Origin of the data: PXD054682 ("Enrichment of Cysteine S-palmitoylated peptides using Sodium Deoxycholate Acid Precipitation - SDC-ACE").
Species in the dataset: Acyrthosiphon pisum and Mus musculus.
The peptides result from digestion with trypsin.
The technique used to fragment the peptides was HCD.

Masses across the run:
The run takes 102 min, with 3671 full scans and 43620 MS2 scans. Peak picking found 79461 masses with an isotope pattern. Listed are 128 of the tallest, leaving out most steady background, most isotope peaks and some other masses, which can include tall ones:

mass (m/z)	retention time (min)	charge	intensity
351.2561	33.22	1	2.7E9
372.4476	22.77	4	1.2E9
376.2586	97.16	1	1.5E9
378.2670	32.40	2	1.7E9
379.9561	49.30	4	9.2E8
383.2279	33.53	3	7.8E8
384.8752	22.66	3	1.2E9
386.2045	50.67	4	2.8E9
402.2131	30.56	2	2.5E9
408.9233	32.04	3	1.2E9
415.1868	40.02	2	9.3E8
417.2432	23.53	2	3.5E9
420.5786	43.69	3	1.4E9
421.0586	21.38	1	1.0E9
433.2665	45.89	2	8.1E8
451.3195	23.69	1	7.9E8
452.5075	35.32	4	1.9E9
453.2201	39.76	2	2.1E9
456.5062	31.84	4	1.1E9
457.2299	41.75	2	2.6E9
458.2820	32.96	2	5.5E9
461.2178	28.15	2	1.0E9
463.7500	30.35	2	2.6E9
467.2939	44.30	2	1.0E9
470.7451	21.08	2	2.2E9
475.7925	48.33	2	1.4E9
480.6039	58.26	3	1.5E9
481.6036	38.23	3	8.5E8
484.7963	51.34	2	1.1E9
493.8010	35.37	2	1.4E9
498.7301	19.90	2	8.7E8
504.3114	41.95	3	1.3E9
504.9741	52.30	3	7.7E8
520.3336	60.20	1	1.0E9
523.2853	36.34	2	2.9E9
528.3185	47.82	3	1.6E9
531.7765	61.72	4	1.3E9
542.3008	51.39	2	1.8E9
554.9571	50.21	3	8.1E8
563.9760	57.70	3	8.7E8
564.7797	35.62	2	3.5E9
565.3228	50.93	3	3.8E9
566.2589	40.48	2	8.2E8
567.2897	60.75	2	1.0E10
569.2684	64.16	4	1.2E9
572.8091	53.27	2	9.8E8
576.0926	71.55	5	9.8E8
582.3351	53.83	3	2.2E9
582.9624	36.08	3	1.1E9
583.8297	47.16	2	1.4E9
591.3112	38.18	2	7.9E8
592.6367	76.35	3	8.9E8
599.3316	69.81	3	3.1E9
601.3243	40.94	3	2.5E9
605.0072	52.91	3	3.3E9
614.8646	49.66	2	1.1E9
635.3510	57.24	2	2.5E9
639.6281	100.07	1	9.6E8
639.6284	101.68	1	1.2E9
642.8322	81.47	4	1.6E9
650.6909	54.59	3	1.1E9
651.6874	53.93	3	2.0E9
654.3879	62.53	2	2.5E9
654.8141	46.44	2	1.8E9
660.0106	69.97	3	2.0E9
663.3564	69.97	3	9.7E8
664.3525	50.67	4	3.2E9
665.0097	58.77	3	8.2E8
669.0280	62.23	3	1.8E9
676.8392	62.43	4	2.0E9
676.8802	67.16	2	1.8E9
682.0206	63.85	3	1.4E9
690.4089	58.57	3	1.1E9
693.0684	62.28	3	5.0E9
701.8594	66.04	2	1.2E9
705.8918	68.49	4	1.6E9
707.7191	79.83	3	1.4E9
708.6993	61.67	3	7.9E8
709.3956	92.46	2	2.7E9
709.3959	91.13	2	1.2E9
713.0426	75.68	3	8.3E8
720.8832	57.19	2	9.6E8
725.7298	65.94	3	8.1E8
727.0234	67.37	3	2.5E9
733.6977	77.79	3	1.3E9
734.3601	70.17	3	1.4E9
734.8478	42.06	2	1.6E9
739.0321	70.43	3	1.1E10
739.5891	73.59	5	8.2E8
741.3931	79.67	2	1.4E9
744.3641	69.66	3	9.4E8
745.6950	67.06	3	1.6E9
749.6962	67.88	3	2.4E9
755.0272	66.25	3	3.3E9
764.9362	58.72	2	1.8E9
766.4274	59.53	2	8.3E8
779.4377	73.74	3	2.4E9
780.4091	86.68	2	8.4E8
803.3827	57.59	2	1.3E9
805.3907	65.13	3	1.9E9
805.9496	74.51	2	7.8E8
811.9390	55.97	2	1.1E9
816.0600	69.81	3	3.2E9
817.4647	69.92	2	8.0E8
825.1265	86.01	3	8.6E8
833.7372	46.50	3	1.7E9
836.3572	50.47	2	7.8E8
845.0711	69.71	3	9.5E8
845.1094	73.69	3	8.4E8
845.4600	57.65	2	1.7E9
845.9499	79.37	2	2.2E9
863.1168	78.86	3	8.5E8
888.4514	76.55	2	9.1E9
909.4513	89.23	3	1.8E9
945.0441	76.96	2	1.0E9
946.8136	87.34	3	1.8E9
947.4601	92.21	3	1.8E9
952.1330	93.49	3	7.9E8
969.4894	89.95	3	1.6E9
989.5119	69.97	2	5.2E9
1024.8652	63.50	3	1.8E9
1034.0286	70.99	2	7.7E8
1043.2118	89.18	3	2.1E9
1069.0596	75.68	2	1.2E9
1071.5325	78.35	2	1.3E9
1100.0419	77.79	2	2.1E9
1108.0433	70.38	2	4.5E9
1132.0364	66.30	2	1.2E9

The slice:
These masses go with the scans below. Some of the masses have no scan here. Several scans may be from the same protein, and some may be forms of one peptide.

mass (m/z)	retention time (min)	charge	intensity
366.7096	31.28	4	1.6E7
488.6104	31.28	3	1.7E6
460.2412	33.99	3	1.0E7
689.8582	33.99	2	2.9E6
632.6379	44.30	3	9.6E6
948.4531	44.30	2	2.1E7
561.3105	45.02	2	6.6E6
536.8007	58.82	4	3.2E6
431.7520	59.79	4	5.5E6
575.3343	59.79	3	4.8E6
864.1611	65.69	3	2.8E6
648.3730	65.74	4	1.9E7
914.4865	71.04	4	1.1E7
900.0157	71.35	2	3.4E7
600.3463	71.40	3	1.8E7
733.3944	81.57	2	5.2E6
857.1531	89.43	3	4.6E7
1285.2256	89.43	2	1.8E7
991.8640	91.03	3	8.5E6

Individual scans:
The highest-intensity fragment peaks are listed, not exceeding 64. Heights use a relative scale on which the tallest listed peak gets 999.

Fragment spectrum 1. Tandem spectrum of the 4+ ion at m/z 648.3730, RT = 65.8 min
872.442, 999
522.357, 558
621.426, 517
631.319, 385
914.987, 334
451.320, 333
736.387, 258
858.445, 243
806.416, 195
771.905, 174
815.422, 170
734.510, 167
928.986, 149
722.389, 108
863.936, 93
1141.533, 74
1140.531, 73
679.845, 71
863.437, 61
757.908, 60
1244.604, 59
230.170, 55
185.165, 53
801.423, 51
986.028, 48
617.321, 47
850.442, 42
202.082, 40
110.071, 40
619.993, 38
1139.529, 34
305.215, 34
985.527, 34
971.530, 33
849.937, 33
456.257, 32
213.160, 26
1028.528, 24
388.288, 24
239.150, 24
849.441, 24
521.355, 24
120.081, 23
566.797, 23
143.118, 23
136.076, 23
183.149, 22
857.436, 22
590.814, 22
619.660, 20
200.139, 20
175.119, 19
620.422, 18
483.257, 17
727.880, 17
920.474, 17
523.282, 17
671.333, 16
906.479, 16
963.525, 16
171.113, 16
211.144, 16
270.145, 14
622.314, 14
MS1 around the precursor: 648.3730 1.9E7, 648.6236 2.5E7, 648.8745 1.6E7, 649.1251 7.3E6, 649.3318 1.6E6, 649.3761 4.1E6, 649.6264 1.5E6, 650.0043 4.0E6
Top hit: VRAENRYGVSEPLASNIIVAK[+304.2071] (secure)
Source protein: Titin (Ttn, A2ASS6)
Interpreted peaks: {"451.320": "y1", "522.357": "y2", "621.426": "y3", "734.510": "y4", "456.257": "b4", "523.282": "b9++", "566.797": "b10++", "631.319": "b11++", "679.845": "b12++", "736.387": "b13++", "771.905": "b14++", "815.422": "b15++", "872.442": "b16++", "928.986": "b17++", "619.660": "b17+++", "985.527": "b18++", "239.150": "b2-NH3", "120.081": "b2-NH3++", "1028.528": "b9-NH3", "1244.604": "b11-NH3", "622.314": "b11-H2O++", "671.333": "b12-NH3++", "727.880": "b13-NH3++", "806.416": "b15-H2O++", "863.437": "b16-H2O++", "863.936": "b16-NH3++", "920.474": "b17-NH3++", "143.118": "internal-VA-CO", "171.113": "internal-VA", "183.149": "internal-PL-CO", "185.165": "internal-IV-CO", "202.082": "internal-SN", "211.144": "internal-PL", "213.160": "internal-IV", "483.257": "internal-PLASN", "136.076": "imm. Y", "305.215": "cleaved tag", "619.993": "b17+++ isotope", "986.028": "b18++ isotope"}

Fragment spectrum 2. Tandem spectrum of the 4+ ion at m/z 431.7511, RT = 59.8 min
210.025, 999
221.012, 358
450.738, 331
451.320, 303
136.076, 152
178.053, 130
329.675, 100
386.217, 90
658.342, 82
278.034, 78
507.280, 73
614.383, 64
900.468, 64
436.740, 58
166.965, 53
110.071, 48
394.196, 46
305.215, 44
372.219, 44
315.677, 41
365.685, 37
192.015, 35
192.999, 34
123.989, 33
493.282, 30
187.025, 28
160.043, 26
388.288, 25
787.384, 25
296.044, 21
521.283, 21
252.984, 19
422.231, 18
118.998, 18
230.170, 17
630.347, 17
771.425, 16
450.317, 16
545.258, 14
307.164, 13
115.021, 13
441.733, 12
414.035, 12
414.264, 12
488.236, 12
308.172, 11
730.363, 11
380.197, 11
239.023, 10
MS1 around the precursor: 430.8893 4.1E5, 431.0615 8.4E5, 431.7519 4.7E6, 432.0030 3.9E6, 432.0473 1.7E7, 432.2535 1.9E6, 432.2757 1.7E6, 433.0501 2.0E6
Top hit: IGHNVHLELPYK[+304.2071] (secure)
Source protein: Titin (Ttn, A2ASS6)
Interpreted peaks: {"451.320": "y1", "614.383": "y2", "308.172": "b3", "521.283": "b5", "658.342": "b6", "329.675": "b6++", "771.425": "b7", "386.217": "b7++", "900.468": "b8", "450.738": "b8++", "507.280": "b9++", "441.733": "b8-H2O++", "630.347": "a6", "488.236": "internal-HNVH", "110.071": "imm. H", "136.076": "imm. Y", "305.215": "cleaved tag"}

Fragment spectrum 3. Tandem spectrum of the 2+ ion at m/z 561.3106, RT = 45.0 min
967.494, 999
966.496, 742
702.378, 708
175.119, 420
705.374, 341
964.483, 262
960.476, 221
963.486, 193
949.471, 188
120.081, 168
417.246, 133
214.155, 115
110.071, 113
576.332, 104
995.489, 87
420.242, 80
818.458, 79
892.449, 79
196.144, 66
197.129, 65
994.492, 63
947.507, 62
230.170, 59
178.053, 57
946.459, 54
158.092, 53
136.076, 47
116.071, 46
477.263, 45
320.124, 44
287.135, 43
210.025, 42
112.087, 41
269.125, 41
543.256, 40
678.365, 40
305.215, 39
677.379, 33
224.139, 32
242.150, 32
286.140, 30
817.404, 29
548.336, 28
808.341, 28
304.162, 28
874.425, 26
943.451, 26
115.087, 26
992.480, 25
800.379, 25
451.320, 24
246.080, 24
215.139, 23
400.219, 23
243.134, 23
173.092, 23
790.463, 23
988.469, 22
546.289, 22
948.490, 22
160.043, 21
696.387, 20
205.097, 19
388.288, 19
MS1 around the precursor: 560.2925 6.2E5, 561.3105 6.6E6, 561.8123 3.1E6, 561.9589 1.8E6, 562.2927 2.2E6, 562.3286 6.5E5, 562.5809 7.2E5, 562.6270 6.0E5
Top hit: [+304.2071]-DGVEIER (secure)
Source protein: Titin (Ttn, A2ASS6)
Interpreted peaks: {"175.119": "y1", "304.162": "y2", "417.246": "y3", "546.289": "y4", "702.378": "y6", "420.242": "b1", "477.263": "b2", "576.332": "b3", "705.374": "b4", "818.458": "b5", "947.507": "b6", "158.092": "y1-NH3", "287.135": "y2-NH3", "400.219": "y3-NH3", "548.336": "a3", "677.379": "a4", "790.463": "a5", "286.140": "internal-GVE", "112.087": "imm. R-NH3", "305.215": "cleaved tag"}

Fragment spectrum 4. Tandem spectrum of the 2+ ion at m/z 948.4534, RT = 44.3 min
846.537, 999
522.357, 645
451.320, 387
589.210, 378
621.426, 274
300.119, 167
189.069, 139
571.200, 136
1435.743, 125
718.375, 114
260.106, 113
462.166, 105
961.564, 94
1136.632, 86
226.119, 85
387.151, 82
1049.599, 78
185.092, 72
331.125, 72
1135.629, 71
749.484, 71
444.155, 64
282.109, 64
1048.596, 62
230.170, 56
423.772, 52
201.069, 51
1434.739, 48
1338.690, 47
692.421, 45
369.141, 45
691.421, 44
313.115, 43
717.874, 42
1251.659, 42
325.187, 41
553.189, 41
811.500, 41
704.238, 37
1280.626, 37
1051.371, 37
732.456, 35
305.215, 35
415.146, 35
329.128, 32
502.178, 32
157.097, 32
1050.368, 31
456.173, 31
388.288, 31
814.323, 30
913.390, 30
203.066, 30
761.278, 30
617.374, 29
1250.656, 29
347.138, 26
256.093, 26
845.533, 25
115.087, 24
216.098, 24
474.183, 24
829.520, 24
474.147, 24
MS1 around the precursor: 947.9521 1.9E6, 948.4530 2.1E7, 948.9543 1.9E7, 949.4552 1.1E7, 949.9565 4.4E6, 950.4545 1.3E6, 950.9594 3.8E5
Top hit: MGASDPSDSSDPQVAK[+304.2071] (secure)
Source protein: Titin (Ttn, A2ASS6)
Interpreted peaks: {"451.320": "y1", "522.357": "y2", "621.426": "y3", "749.484": "y4", "846.537": "y5", "961.564": "y6", "1048.596": "y7", "1135.629": "y8", "1250.656": "y9", "1434.739": "y11", "717.874": "y11++", "189.069": "b2", "260.106": "b3", "347.138": "b4", "462.166": "b5", "761.278": "b8", "1050.368": "b11", "732.456": "y4-NH3", "329.128": "b4-H2O", "444.155": "b5-H2O", "157.097": "internal-PS-CO", "185.092": "internal-PS", "203.066": "internal-SD", "216.098": "internal-GAS", "226.119": "internal-PQ", "282.109": "internal-SDP-H2O", "300.119": "internal-SDP", "325.187": "internal-PQV", "331.125": "internal-GASD", "387.151": "internal-SDPS", "415.146": "internal-DPSD", "474.183": "internal-PSDSS", "589.210": "internal-PSDSSD", "305.215": "cleaved tag", "1049.599": "y7 isotope", "1051.371": "b11 isotope", "1136.632": "y8 isotope", "1251.659": "y9 isotope"}

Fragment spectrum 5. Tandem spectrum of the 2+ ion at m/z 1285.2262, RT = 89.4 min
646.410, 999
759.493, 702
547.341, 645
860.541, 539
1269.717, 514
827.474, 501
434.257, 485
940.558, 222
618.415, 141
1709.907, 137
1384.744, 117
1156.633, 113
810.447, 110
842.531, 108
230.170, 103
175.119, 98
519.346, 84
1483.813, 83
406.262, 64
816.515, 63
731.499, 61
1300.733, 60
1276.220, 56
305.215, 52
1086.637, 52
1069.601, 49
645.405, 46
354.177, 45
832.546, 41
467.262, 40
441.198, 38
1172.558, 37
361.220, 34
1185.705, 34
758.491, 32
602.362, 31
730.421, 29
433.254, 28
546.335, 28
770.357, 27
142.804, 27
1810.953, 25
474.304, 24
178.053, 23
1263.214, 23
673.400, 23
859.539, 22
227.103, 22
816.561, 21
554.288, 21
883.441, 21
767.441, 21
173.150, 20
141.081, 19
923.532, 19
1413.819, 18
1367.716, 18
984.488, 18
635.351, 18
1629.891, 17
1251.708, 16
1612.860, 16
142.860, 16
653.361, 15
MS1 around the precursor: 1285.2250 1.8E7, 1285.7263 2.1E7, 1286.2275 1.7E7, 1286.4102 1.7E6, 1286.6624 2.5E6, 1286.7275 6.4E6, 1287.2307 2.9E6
Top hit: [+304.2071]-ELVITPEVDLSEIPGAQISVR (secure)
Source protein: Titin (Ttn, A2ASS6)
Interpreted peaks: {"175.119": "y1", "361.220": "y3", "474.304": "y4", "602.362": "y5", "673.400": "y6", "730.421": "y7", "827.474": "y8", "940.558": "y9", "1069.601": "y10", "1156.633": "y11", "1269.717": "y12", "1384.744": "y13", "1483.813": "y14", "1612.860": "y15", "1709.907": "y16", "1810.953": "y17", "434.257": "b1", "547.341": "b2", "646.410": "b3", "759.493": "b4", "860.541": "b5", "1086.637": "b7", "1185.705": "b8", "1300.733": "b9", "1413.819": "b10", "1629.891": "b12", "810.447": "y8-NH3", "923.532": "y9-NH3", "1251.708": "y12-H2O", "1367.716": "y13-NH3", "842.531": "b5-H2O", "406.262": "a1", "519.346": "a2", "618.415": "a3", "731.499": "a4", "832.546": "a5", "1276.220": "precursor-H2O++", "227.103": "internal-PE", "354.177": "internal-PGAQ", "441.198": "internal-PEVD", "467.262": "internal-PGAQI", "305.215": "cleaved tag"}

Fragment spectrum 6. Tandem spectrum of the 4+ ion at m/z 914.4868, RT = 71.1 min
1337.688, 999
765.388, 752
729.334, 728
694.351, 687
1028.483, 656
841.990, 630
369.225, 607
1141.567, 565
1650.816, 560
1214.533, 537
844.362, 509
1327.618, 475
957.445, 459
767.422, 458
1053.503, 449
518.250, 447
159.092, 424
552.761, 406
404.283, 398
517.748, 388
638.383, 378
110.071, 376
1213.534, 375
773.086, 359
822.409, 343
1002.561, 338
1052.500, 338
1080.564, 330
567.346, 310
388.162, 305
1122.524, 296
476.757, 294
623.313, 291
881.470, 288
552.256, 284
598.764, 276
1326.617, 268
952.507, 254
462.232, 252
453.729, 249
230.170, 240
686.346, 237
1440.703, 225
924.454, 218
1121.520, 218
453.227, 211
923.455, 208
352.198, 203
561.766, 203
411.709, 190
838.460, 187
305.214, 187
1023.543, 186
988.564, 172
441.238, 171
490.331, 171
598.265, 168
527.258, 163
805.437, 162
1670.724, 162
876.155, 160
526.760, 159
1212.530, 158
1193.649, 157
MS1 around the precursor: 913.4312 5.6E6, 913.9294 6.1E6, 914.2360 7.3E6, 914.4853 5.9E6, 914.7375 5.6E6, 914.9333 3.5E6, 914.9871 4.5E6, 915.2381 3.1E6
Top hit: [+304.2071]-VYAENAAGIGK[+304.2071]PSHPSEPVLAIDAC[+57.0215]EPPR picked at isotope +1 (secure)
Source protein: Titin (Ttn, A2ASS6)
Interpreted peaks: {"369.225": "y3", "729.334": "y6", "844.362": "y7", "957.445": "y8", "1028.483": "y9", "1141.567": "y10", "1337.688": "y12", "1650.816": "y15", "404.283": "b1", "567.346": "b2", "638.383": "b3", "767.422": "b4", "881.470": "b5", "952.507": "b6", "1023.543": "b7", "1080.564": "b8", "1193.649": "b9", "841.990": "b11++", "1002.561": "b14++", "773.086": "b17+++", "805.437": "b18+++", "838.460": "b19+++", "876.155": "b20+++", "352.198": "y3-NH3", "490.331": "internal-GK[+304.2071]", "110.071": "imm. H", "305.214": "cleaved tag"}

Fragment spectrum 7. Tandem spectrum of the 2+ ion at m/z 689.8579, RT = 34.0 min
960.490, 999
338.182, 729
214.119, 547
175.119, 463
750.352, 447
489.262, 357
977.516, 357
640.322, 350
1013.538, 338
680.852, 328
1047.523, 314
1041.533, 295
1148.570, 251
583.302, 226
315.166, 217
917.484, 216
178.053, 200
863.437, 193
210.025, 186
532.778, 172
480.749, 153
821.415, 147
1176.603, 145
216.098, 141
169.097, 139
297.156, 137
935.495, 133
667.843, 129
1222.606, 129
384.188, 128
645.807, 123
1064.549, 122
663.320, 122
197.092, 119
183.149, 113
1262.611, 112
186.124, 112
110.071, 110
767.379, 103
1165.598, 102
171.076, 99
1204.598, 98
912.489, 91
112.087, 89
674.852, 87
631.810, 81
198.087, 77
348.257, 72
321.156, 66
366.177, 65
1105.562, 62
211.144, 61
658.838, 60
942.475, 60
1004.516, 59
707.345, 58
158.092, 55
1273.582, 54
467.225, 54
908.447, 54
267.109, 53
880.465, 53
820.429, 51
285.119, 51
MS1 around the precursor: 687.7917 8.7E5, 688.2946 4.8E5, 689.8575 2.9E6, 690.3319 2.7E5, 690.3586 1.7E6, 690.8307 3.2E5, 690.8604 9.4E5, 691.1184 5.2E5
Top hit: VNTSPISGREYR (secure)
Source protein: Titin (Ttn, A2ASS6)
Interpreted peaks: {"175.119": "y1", "338.182": "y2", "467.225": "y3", "767.379": "y6", "880.465": "y7", "977.516": "y8", "489.262": "y8++", "1064.549": "y9", "532.778": "y9++", "1165.598": "y10", "583.302": "y10++", "640.322": "y11++", "214.119": "b2", "315.166": "b3", "912.489": "b9", "1041.533": "b10", "1204.598": "b11", "158.092": "y1-NH3", "321.156": "y2-NH3", "663.320": "y5-NH3", "750.352": "y6-NH3", "863.437": "y7-NH3", "960.490": "y8-NH3", "480.749": "y8-NH3++", "1047.523": "y9-NH3", "1148.570": "y10-NH3", "1262.611": "y11-NH3", "631.810": "y11-NH3++", "197.092": "b2-NH3", "297.156": "b3-H2O", "186.124": "a2", "1013.538": "a10", "1176.603": "a11", "680.852": "precursor-H2O++", "183.149": "internal-PI-CO", "198.087": "internal-NT-H2O", "211.144": "internal-PI", "216.098": "internal-NT", "112.087": "imm. R-NH3"}

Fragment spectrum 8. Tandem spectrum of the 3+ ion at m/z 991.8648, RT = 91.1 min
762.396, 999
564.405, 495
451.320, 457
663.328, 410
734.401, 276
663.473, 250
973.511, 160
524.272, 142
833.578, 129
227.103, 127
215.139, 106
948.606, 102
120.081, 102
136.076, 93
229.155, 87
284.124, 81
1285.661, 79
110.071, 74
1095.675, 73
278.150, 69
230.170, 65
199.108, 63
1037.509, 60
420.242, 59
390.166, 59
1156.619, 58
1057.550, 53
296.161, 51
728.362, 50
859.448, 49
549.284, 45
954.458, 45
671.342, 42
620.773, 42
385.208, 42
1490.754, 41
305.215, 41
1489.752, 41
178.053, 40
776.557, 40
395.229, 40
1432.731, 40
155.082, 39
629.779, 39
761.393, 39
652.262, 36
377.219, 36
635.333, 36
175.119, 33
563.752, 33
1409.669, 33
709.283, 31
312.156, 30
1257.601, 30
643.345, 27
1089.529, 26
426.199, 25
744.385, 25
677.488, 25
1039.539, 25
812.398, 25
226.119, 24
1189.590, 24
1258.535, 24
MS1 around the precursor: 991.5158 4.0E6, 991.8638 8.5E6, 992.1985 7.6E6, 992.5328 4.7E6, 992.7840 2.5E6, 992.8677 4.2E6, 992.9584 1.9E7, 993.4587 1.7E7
Top hit: [+304.2071]-DENVPPTVEFGPEYFDGLVIK[+304.2071] (secure)
Source protein: Titin (Ttn, A2ASS6)
Interpreted peaks: {"451.320": "y1", "564.405": "y2", "663.473": "y3", "776.557": "y4", "833.578": "y5", "948.606": "y6", "1095.675": "y7", "420.242": "b1", "549.284": "b2", "663.328": "b3", "762.396": "b4", "859.448": "b5", "1057.550": "b7", "1156.619": "b8", "1285.661": "b9", "1432.731": "b10", "1489.752": "b11", "734.401": "y10-NH3++", "744.385": "b4-H2O", "1039.539": "b7-H2O", "635.333": "a3", "155.082": "internal-GP", "199.108": "internal-PT", "227.103": "internal-PE", "278.150": "internal-PPT-H2O", "284.124": "internal-GPE", "296.161": "internal-PPT", "385.208": "internal-DGLV", "390.166": "internal-PEY", "395.229": "internal-VPPT", "524.272": "internal-PPTVE", "652.262": "internal-PEYFD", "671.342": "internal-PPTVEF", "709.283": "internal-PEYFDG", "120.081": "imm. F", "136.076": "imm. Y", "305.215": "cleaved tag", "1490.754": "b11 isotope"}

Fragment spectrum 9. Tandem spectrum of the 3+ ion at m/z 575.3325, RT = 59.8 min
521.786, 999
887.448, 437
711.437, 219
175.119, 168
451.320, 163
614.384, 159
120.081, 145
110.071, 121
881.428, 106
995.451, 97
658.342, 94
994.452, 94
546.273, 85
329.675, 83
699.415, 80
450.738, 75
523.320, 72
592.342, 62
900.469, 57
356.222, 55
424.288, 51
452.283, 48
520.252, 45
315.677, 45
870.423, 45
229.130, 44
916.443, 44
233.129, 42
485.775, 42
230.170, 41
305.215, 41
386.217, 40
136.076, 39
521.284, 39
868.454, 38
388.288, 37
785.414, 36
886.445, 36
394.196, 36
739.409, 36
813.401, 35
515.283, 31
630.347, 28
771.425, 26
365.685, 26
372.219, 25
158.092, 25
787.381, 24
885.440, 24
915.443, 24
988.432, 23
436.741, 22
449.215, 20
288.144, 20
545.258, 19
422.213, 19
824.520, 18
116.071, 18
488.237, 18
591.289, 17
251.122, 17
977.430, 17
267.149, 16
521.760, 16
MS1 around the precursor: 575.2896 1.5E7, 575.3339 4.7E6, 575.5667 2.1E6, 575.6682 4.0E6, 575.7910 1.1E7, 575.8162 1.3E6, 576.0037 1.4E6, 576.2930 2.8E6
The same neutral mass as scan 2, at another charge and at about the same time. The peaks in common include that scan's b6, b6++, b7, b7++, b8, b8++, y1 and y2.
Top hit: IGHNVHLELPYK[+304.2071] (secure)
Source protein: Titin (Ttn, A2ASS6)
Interpreted peaks: {"451.320": "y1", "614.384": "y2", "711.437": "y3", "356.222": "y3++", "824.520": "y4", "422.213": "b4", "521.284": "b5", "658.342": "b6", "329.675": "b6++", "771.425": "b7", "386.217": "b7++", "900.469": "b8", "450.738": "b8++", "630.347": "a6", "488.237": "internal-HNVH", "110.071": "imm. H", "136.076": "imm. Y", "305.215": "cleaved tag"}

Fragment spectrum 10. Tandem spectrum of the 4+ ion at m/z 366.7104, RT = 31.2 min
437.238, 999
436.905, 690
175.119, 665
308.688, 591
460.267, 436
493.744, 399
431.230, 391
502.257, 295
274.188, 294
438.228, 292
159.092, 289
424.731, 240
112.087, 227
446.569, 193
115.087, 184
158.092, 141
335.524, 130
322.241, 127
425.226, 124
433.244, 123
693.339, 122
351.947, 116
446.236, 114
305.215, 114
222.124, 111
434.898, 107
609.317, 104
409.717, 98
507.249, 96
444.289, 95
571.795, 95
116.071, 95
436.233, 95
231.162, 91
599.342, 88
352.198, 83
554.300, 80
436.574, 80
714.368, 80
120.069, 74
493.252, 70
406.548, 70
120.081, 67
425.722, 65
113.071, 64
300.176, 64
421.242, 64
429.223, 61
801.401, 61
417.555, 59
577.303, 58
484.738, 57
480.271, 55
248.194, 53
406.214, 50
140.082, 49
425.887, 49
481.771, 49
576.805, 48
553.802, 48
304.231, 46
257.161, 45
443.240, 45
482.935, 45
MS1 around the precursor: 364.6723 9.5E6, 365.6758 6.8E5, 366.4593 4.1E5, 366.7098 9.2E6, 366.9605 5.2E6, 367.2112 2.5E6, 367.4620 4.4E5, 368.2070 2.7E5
Top hit: [+304.2071]-RQGSDRWVR (secure)
Source protein: Titin (Ttn, A2ASS6)
Interpreted peaks: {"175.119": "y1", "274.188": "y2", "460.267": "y3", "308.688": "y4++", "409.717": "y6++", "438.228": "y7++", "502.257": "y8++", "231.162": "b1++", "424.731": "b5++", "335.524": "b6+++", "158.092": "y1-NH3", "257.161": "y2-NH3", "443.240": "y3-NH3", "222.124": "y3-NH3++", "599.342": "y4-NH3", "300.176": "y4-NH3++", "714.368": "y5-NH3", "801.401": "y6-NH3", "429.223": "y7-H2O++", "493.252": "y8-H2O++", "493.744": "y8-NH3++", "112.087": "imm. R-NH3", "159.092": "imm. W", "305.215": "cleaved tag"}

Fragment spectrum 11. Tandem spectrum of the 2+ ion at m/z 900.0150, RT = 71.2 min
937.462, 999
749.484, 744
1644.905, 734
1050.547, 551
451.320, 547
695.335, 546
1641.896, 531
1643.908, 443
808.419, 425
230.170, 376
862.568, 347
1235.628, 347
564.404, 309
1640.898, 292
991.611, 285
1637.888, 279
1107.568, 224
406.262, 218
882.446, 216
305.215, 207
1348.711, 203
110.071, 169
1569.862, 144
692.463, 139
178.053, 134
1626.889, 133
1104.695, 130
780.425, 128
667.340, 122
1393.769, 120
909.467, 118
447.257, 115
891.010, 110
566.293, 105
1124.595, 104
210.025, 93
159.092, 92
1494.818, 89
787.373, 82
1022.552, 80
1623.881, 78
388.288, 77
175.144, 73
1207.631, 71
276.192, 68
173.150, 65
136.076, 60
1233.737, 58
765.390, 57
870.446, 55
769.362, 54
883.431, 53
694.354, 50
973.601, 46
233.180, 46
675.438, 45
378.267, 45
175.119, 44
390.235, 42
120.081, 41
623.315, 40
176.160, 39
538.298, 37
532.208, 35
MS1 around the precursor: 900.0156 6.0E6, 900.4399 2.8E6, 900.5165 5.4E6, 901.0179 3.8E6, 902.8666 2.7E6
Top hit: [+304.2071]-TC[+57.0215]EIEIGQLK[+304.2071] (secure)
Source protein: Titin (Ttn, A2ASS6)
Interpreted peaks: {"451.320": "y1", "564.404": "y2", "692.463": "y3", "749.484": "y4", "862.568": "y5", "991.611": "y6", "1104.695": "y7", "1233.737": "y8", "1393.769": "y9", "406.262": "b1", "566.293": "b2", "695.335": "b3", "808.419": "b4", "937.462": "b5", "1050.547": "b6", "1107.568": "b7", "1235.628": "b8", "1348.711": "b9", "675.438": "y3-NH3", "973.601": "y6-H2O", "378.267": "a1", "538.298": "a2", "667.340": "a3", "780.425": "a4", "909.467": "a5", "1022.552": "a6", "1207.631": "a8", "891.010": "precursor-H2O++", "532.208": "internal-C[+57.0215]EIE", "305.215": "cleaved tag"}

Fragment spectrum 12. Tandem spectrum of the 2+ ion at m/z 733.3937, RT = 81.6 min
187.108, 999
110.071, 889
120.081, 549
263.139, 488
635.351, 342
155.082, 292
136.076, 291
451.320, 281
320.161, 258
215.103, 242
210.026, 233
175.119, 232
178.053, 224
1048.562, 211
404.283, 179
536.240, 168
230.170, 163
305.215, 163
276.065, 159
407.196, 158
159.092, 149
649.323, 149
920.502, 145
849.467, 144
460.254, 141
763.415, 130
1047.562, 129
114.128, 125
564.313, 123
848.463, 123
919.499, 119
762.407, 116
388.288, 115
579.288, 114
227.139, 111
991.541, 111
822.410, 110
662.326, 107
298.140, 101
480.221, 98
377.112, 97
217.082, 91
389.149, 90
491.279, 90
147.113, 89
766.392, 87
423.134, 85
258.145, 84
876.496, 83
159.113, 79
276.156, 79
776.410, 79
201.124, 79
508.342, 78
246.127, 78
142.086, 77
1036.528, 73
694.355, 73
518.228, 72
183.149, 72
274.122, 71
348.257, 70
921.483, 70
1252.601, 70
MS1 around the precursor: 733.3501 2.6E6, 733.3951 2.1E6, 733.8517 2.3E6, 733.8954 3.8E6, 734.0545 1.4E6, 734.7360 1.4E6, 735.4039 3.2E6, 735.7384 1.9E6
Top hit: [+304.2071]-VC[+57.0215]AVNAAGVGPF (secure)
Source protein: Titin (Ttn, A2ASS6)
Interpreted peaks: {"263.139": "y2", "320.161": "y3", "404.283": "b1", "564.313": "b2", "635.351": "b3", "848.463": "b5", "919.499": "b6", "1047.562": "b8", "120.081": "imm. F", "305.215": "cleaved tag"}

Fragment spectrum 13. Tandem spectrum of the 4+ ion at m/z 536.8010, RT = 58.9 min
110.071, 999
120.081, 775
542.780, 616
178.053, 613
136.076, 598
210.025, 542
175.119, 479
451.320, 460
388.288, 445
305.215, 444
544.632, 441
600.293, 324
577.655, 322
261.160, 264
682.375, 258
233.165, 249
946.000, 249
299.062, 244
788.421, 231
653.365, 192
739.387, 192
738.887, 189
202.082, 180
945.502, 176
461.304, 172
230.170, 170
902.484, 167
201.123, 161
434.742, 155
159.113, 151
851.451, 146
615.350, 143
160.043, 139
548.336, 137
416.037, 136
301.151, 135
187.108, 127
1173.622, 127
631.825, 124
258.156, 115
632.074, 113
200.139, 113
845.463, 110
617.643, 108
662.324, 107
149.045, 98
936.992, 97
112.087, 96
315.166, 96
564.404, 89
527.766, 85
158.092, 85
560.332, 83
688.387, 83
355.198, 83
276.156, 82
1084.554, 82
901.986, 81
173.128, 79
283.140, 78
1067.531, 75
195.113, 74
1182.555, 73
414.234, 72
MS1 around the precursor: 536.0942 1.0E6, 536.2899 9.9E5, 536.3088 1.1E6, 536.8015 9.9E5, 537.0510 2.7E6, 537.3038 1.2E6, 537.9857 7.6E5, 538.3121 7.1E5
Top hit: VSNLVK[+304.2071]DSEYQFRVR (secure)
Source protein: Titin (Ttn, A2ASS6)
Interpreted peaks: {"175.119": "y1", "434.742": "y6++", "1084.554": "y8", "542.780": "y8++", "600.293": "y9++", "544.632": "y10+++", "577.655": "y11+++", "615.350": "y12+++", "653.365": "y13+++", "682.375": "y14+++", "187.108": "b2", "301.151": "b3", "414.234": "b4", "158.092": "y1-NH3", "560.332": "y4-NH3", "688.387": "y5-NH3", "851.451": "y6-NH3", "1067.531": "y8-NH3", "1182.555": "y9-NH3", "283.140": "b3-H2O", "159.113": "a2", "315.166": "internal-SNL", "112.087": "imm. R-NH3", "120.081": "imm. F", "136.076": "imm. Y", "305.215": "cleaved tag"}

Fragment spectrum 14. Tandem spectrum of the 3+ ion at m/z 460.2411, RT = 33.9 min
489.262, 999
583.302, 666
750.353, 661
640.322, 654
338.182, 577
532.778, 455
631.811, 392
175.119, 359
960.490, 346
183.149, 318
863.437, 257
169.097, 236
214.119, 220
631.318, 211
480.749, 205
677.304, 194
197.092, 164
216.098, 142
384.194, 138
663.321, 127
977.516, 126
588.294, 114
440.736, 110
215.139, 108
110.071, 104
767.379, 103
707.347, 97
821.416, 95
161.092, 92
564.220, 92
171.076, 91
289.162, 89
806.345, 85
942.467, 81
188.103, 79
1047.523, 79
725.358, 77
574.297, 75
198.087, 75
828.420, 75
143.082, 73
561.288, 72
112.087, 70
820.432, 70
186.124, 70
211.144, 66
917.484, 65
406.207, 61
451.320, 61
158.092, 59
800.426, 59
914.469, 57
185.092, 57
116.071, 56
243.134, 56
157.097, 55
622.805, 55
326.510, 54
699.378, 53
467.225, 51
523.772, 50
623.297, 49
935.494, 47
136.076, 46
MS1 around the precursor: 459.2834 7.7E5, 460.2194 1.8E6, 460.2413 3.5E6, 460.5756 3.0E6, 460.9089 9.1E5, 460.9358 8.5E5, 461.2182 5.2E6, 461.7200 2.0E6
Same neutral mass as scan 7, at another charge and at about the same time. Recurring here: that scan's y2, y3, y6, y8, y8++, y9++, y10++ and y11++.
Top hit: VNTSPISGREYR (secure)
Source protein: Titin (Ttn, A2ASS6)
Interpreted peaks: {"175.119": "y1", "338.182": "y2", "467.225": "y3", "767.379": "y6", "384.194": "y6++", "440.736": "y7++", "977.516": "y8", "489.262": "y8++", "532.778": "y9++", "583.302": "y10++", "640.322": "y11++", "214.119": "b2", "158.092": "y1-NH3", "663.321": "y5-NH3", "750.353": "y6-NH3", "863.437": "y7-NH3", "960.490": "y8-NH3", "480.749": "y8-NH3++", "1047.523": "y9-NH3", "523.772": "y9-H2O++", "574.297": "y10-H2O++", "631.318": "y11-H2O++", "631.811": "y11-NH3++", "197.092": "b2-NH3", "186.124": "a2", "157.097": "internal-SP-CO", "183.149": "internal-PI-CO", "185.092": "internal-SP", "188.103": "internal-NT-CO", "198.087": "internal-NT-H2O", "211.144": "internal-PI", "216.098": "internal-NT", "112.087": "imm. R-NH3", "136.076": "imm. Y"}

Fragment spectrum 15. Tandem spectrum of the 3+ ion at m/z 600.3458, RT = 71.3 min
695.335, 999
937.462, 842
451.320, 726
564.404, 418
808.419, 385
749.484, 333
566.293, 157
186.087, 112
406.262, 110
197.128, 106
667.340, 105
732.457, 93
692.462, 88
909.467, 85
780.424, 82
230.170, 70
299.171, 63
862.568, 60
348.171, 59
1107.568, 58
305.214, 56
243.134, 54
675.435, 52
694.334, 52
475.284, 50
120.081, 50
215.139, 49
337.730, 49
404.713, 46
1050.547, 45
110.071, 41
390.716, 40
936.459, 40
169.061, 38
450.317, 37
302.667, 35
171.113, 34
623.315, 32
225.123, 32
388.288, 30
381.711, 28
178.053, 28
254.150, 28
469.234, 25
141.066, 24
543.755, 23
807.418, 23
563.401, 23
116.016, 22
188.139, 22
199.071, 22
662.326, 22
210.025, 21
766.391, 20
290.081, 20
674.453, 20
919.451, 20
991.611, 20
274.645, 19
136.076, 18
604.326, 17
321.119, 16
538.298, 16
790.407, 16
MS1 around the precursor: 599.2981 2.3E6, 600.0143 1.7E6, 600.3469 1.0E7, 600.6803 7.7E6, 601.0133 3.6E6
The same neutral mass as scan 11, in a different charge state and at about the same time. Recurring here: that scan's b6, b7, y1, y2, y3, y4, y5 and y6.
Top hit: [+304.2071]-TC[+57.0215]EIEIGQLK[+304.2071] (secure)
Source protein: Titin (Ttn, A2ASS6)
Interpreted peaks: {"451.320": "y1", "564.404": "y2", "692.462": "y3", "749.484": "y4", "862.568": "y5", "991.611": "y6", "406.262": "b1", "566.293": "b2", "695.335": "b3", "808.419": "b4", "937.462": "b5", "1050.547": "b6", "1107.568": "b7", "674.453": "y3-H2O", "675.435": "y3-NH3", "732.457": "y4-NH3", "790.407": "b4-H2O", "919.451": "b5-H2O", "538.298": "a2", "667.340": "a3", "780.424": "a4", "909.467": "a5", "171.113": "internal-IG", "186.087": "internal-GQ", "215.139": "internal-EI-CO", "225.123": "internal-EI-H2O", "243.134": "internal-EI", "290.081": "internal-C[+57.0215]E", "299.171": "internal-IGQ", "305.214": "cleaved tag"}

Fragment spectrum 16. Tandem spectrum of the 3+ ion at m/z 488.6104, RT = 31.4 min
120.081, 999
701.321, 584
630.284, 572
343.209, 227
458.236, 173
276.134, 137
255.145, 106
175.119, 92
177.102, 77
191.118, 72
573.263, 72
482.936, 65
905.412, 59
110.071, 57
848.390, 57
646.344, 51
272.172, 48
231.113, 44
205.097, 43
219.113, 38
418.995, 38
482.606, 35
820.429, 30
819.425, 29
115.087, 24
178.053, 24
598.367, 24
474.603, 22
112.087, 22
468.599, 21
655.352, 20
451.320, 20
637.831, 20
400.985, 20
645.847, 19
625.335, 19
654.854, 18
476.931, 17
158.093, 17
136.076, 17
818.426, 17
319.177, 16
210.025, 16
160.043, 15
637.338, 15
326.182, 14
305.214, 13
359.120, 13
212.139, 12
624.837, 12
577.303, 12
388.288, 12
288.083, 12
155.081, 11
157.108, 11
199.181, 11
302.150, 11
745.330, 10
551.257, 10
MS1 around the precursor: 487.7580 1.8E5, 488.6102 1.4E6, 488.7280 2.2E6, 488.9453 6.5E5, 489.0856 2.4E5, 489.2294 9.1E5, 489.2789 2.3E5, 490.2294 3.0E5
Top hit: [+304.2071]-RQGSDRWVR (probable)
Source protein: Titin (Ttn, A2ASS6)
Interpreted peaks: {"175.119": "y1", "818.426": "y6", "157.108": "y1-H2O", "158.093": "y1-NH3", "482.606": "precursor-H2O+++", "482.936": "precursor-NH3+++", "112.087": "imm. R-NH3", "305.214": "cleaved tag"}

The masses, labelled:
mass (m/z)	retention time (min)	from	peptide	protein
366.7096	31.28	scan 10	[+304.2071]-RQGSDRWVR	Ttn
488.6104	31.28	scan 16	[+304.2071]-RQGSDRWVR	Ttn
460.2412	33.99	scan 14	VNTSPISGREYR	Ttn
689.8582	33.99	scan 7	VNTSPISGREYR	Ttn
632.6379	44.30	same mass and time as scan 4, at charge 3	MGASDPSDSSDPQVAK[+304.2071]	Ttn
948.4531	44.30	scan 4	MGASDPSDSSDPQVAK[+304.2071]	Ttn
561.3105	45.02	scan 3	[+304.2071]-DGVEIER	Ttn
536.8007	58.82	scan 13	VSNLVK[+304.2071]DSEYQFRVR	Ttn
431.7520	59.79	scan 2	IGHNVHLELPYK[+304.2071]	Ttn
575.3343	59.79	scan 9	IGHNVHLELPYK[+304.2071]	Ttn
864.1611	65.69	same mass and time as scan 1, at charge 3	VRAENRYGVSEPLASNIIVAK[+304.2071]	Ttn
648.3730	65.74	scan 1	VRAENRYGVSEPLASNIIVAK[+304.2071]	Ttn
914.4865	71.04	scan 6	[+304.2071]-VYAENAAGIGK[+304.2071]PSHPSEPVLAIDAC[+57.0215]EPPR picked at isotope +1	Ttn
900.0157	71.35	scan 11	[+304.2071]-TC[+57.0215]EIEIGQLK[+304.2071]	Ttn
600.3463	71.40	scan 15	[+304.2071]-TC[+57.0215]EIEIGQLK[+304.2071]	Ttn
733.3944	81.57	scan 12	[+304.2071]-VC[+57.0215]AVNAAGVGPF	Ttn
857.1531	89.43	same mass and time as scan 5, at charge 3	[+304.2071]-ELVITPEVDLSEIPGAQISVR	Ttn
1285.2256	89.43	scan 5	[+304.2071]-ELVITPEVDLSEIPGAQISVR	Ttn
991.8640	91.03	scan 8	[+304.2071]-DENVPPTVEFGPEYFDGLVIK[+304.2071]	Ttn

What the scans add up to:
- Scans 1, 2, 3, 4, 5, 6, 7, 8, 9, 10, 11, 12, 13, 14, 15 and 16: 12 peptides of Titin (Ttn, A2ASS6). These scans cover residues 27952-27967, 28533-28561, 28929-28940, 29306-29315, 29345-29377, 29507-29540, 29595-29606, 29683-29691, 29740-29760 and 29784-29790 of its 35213 residues.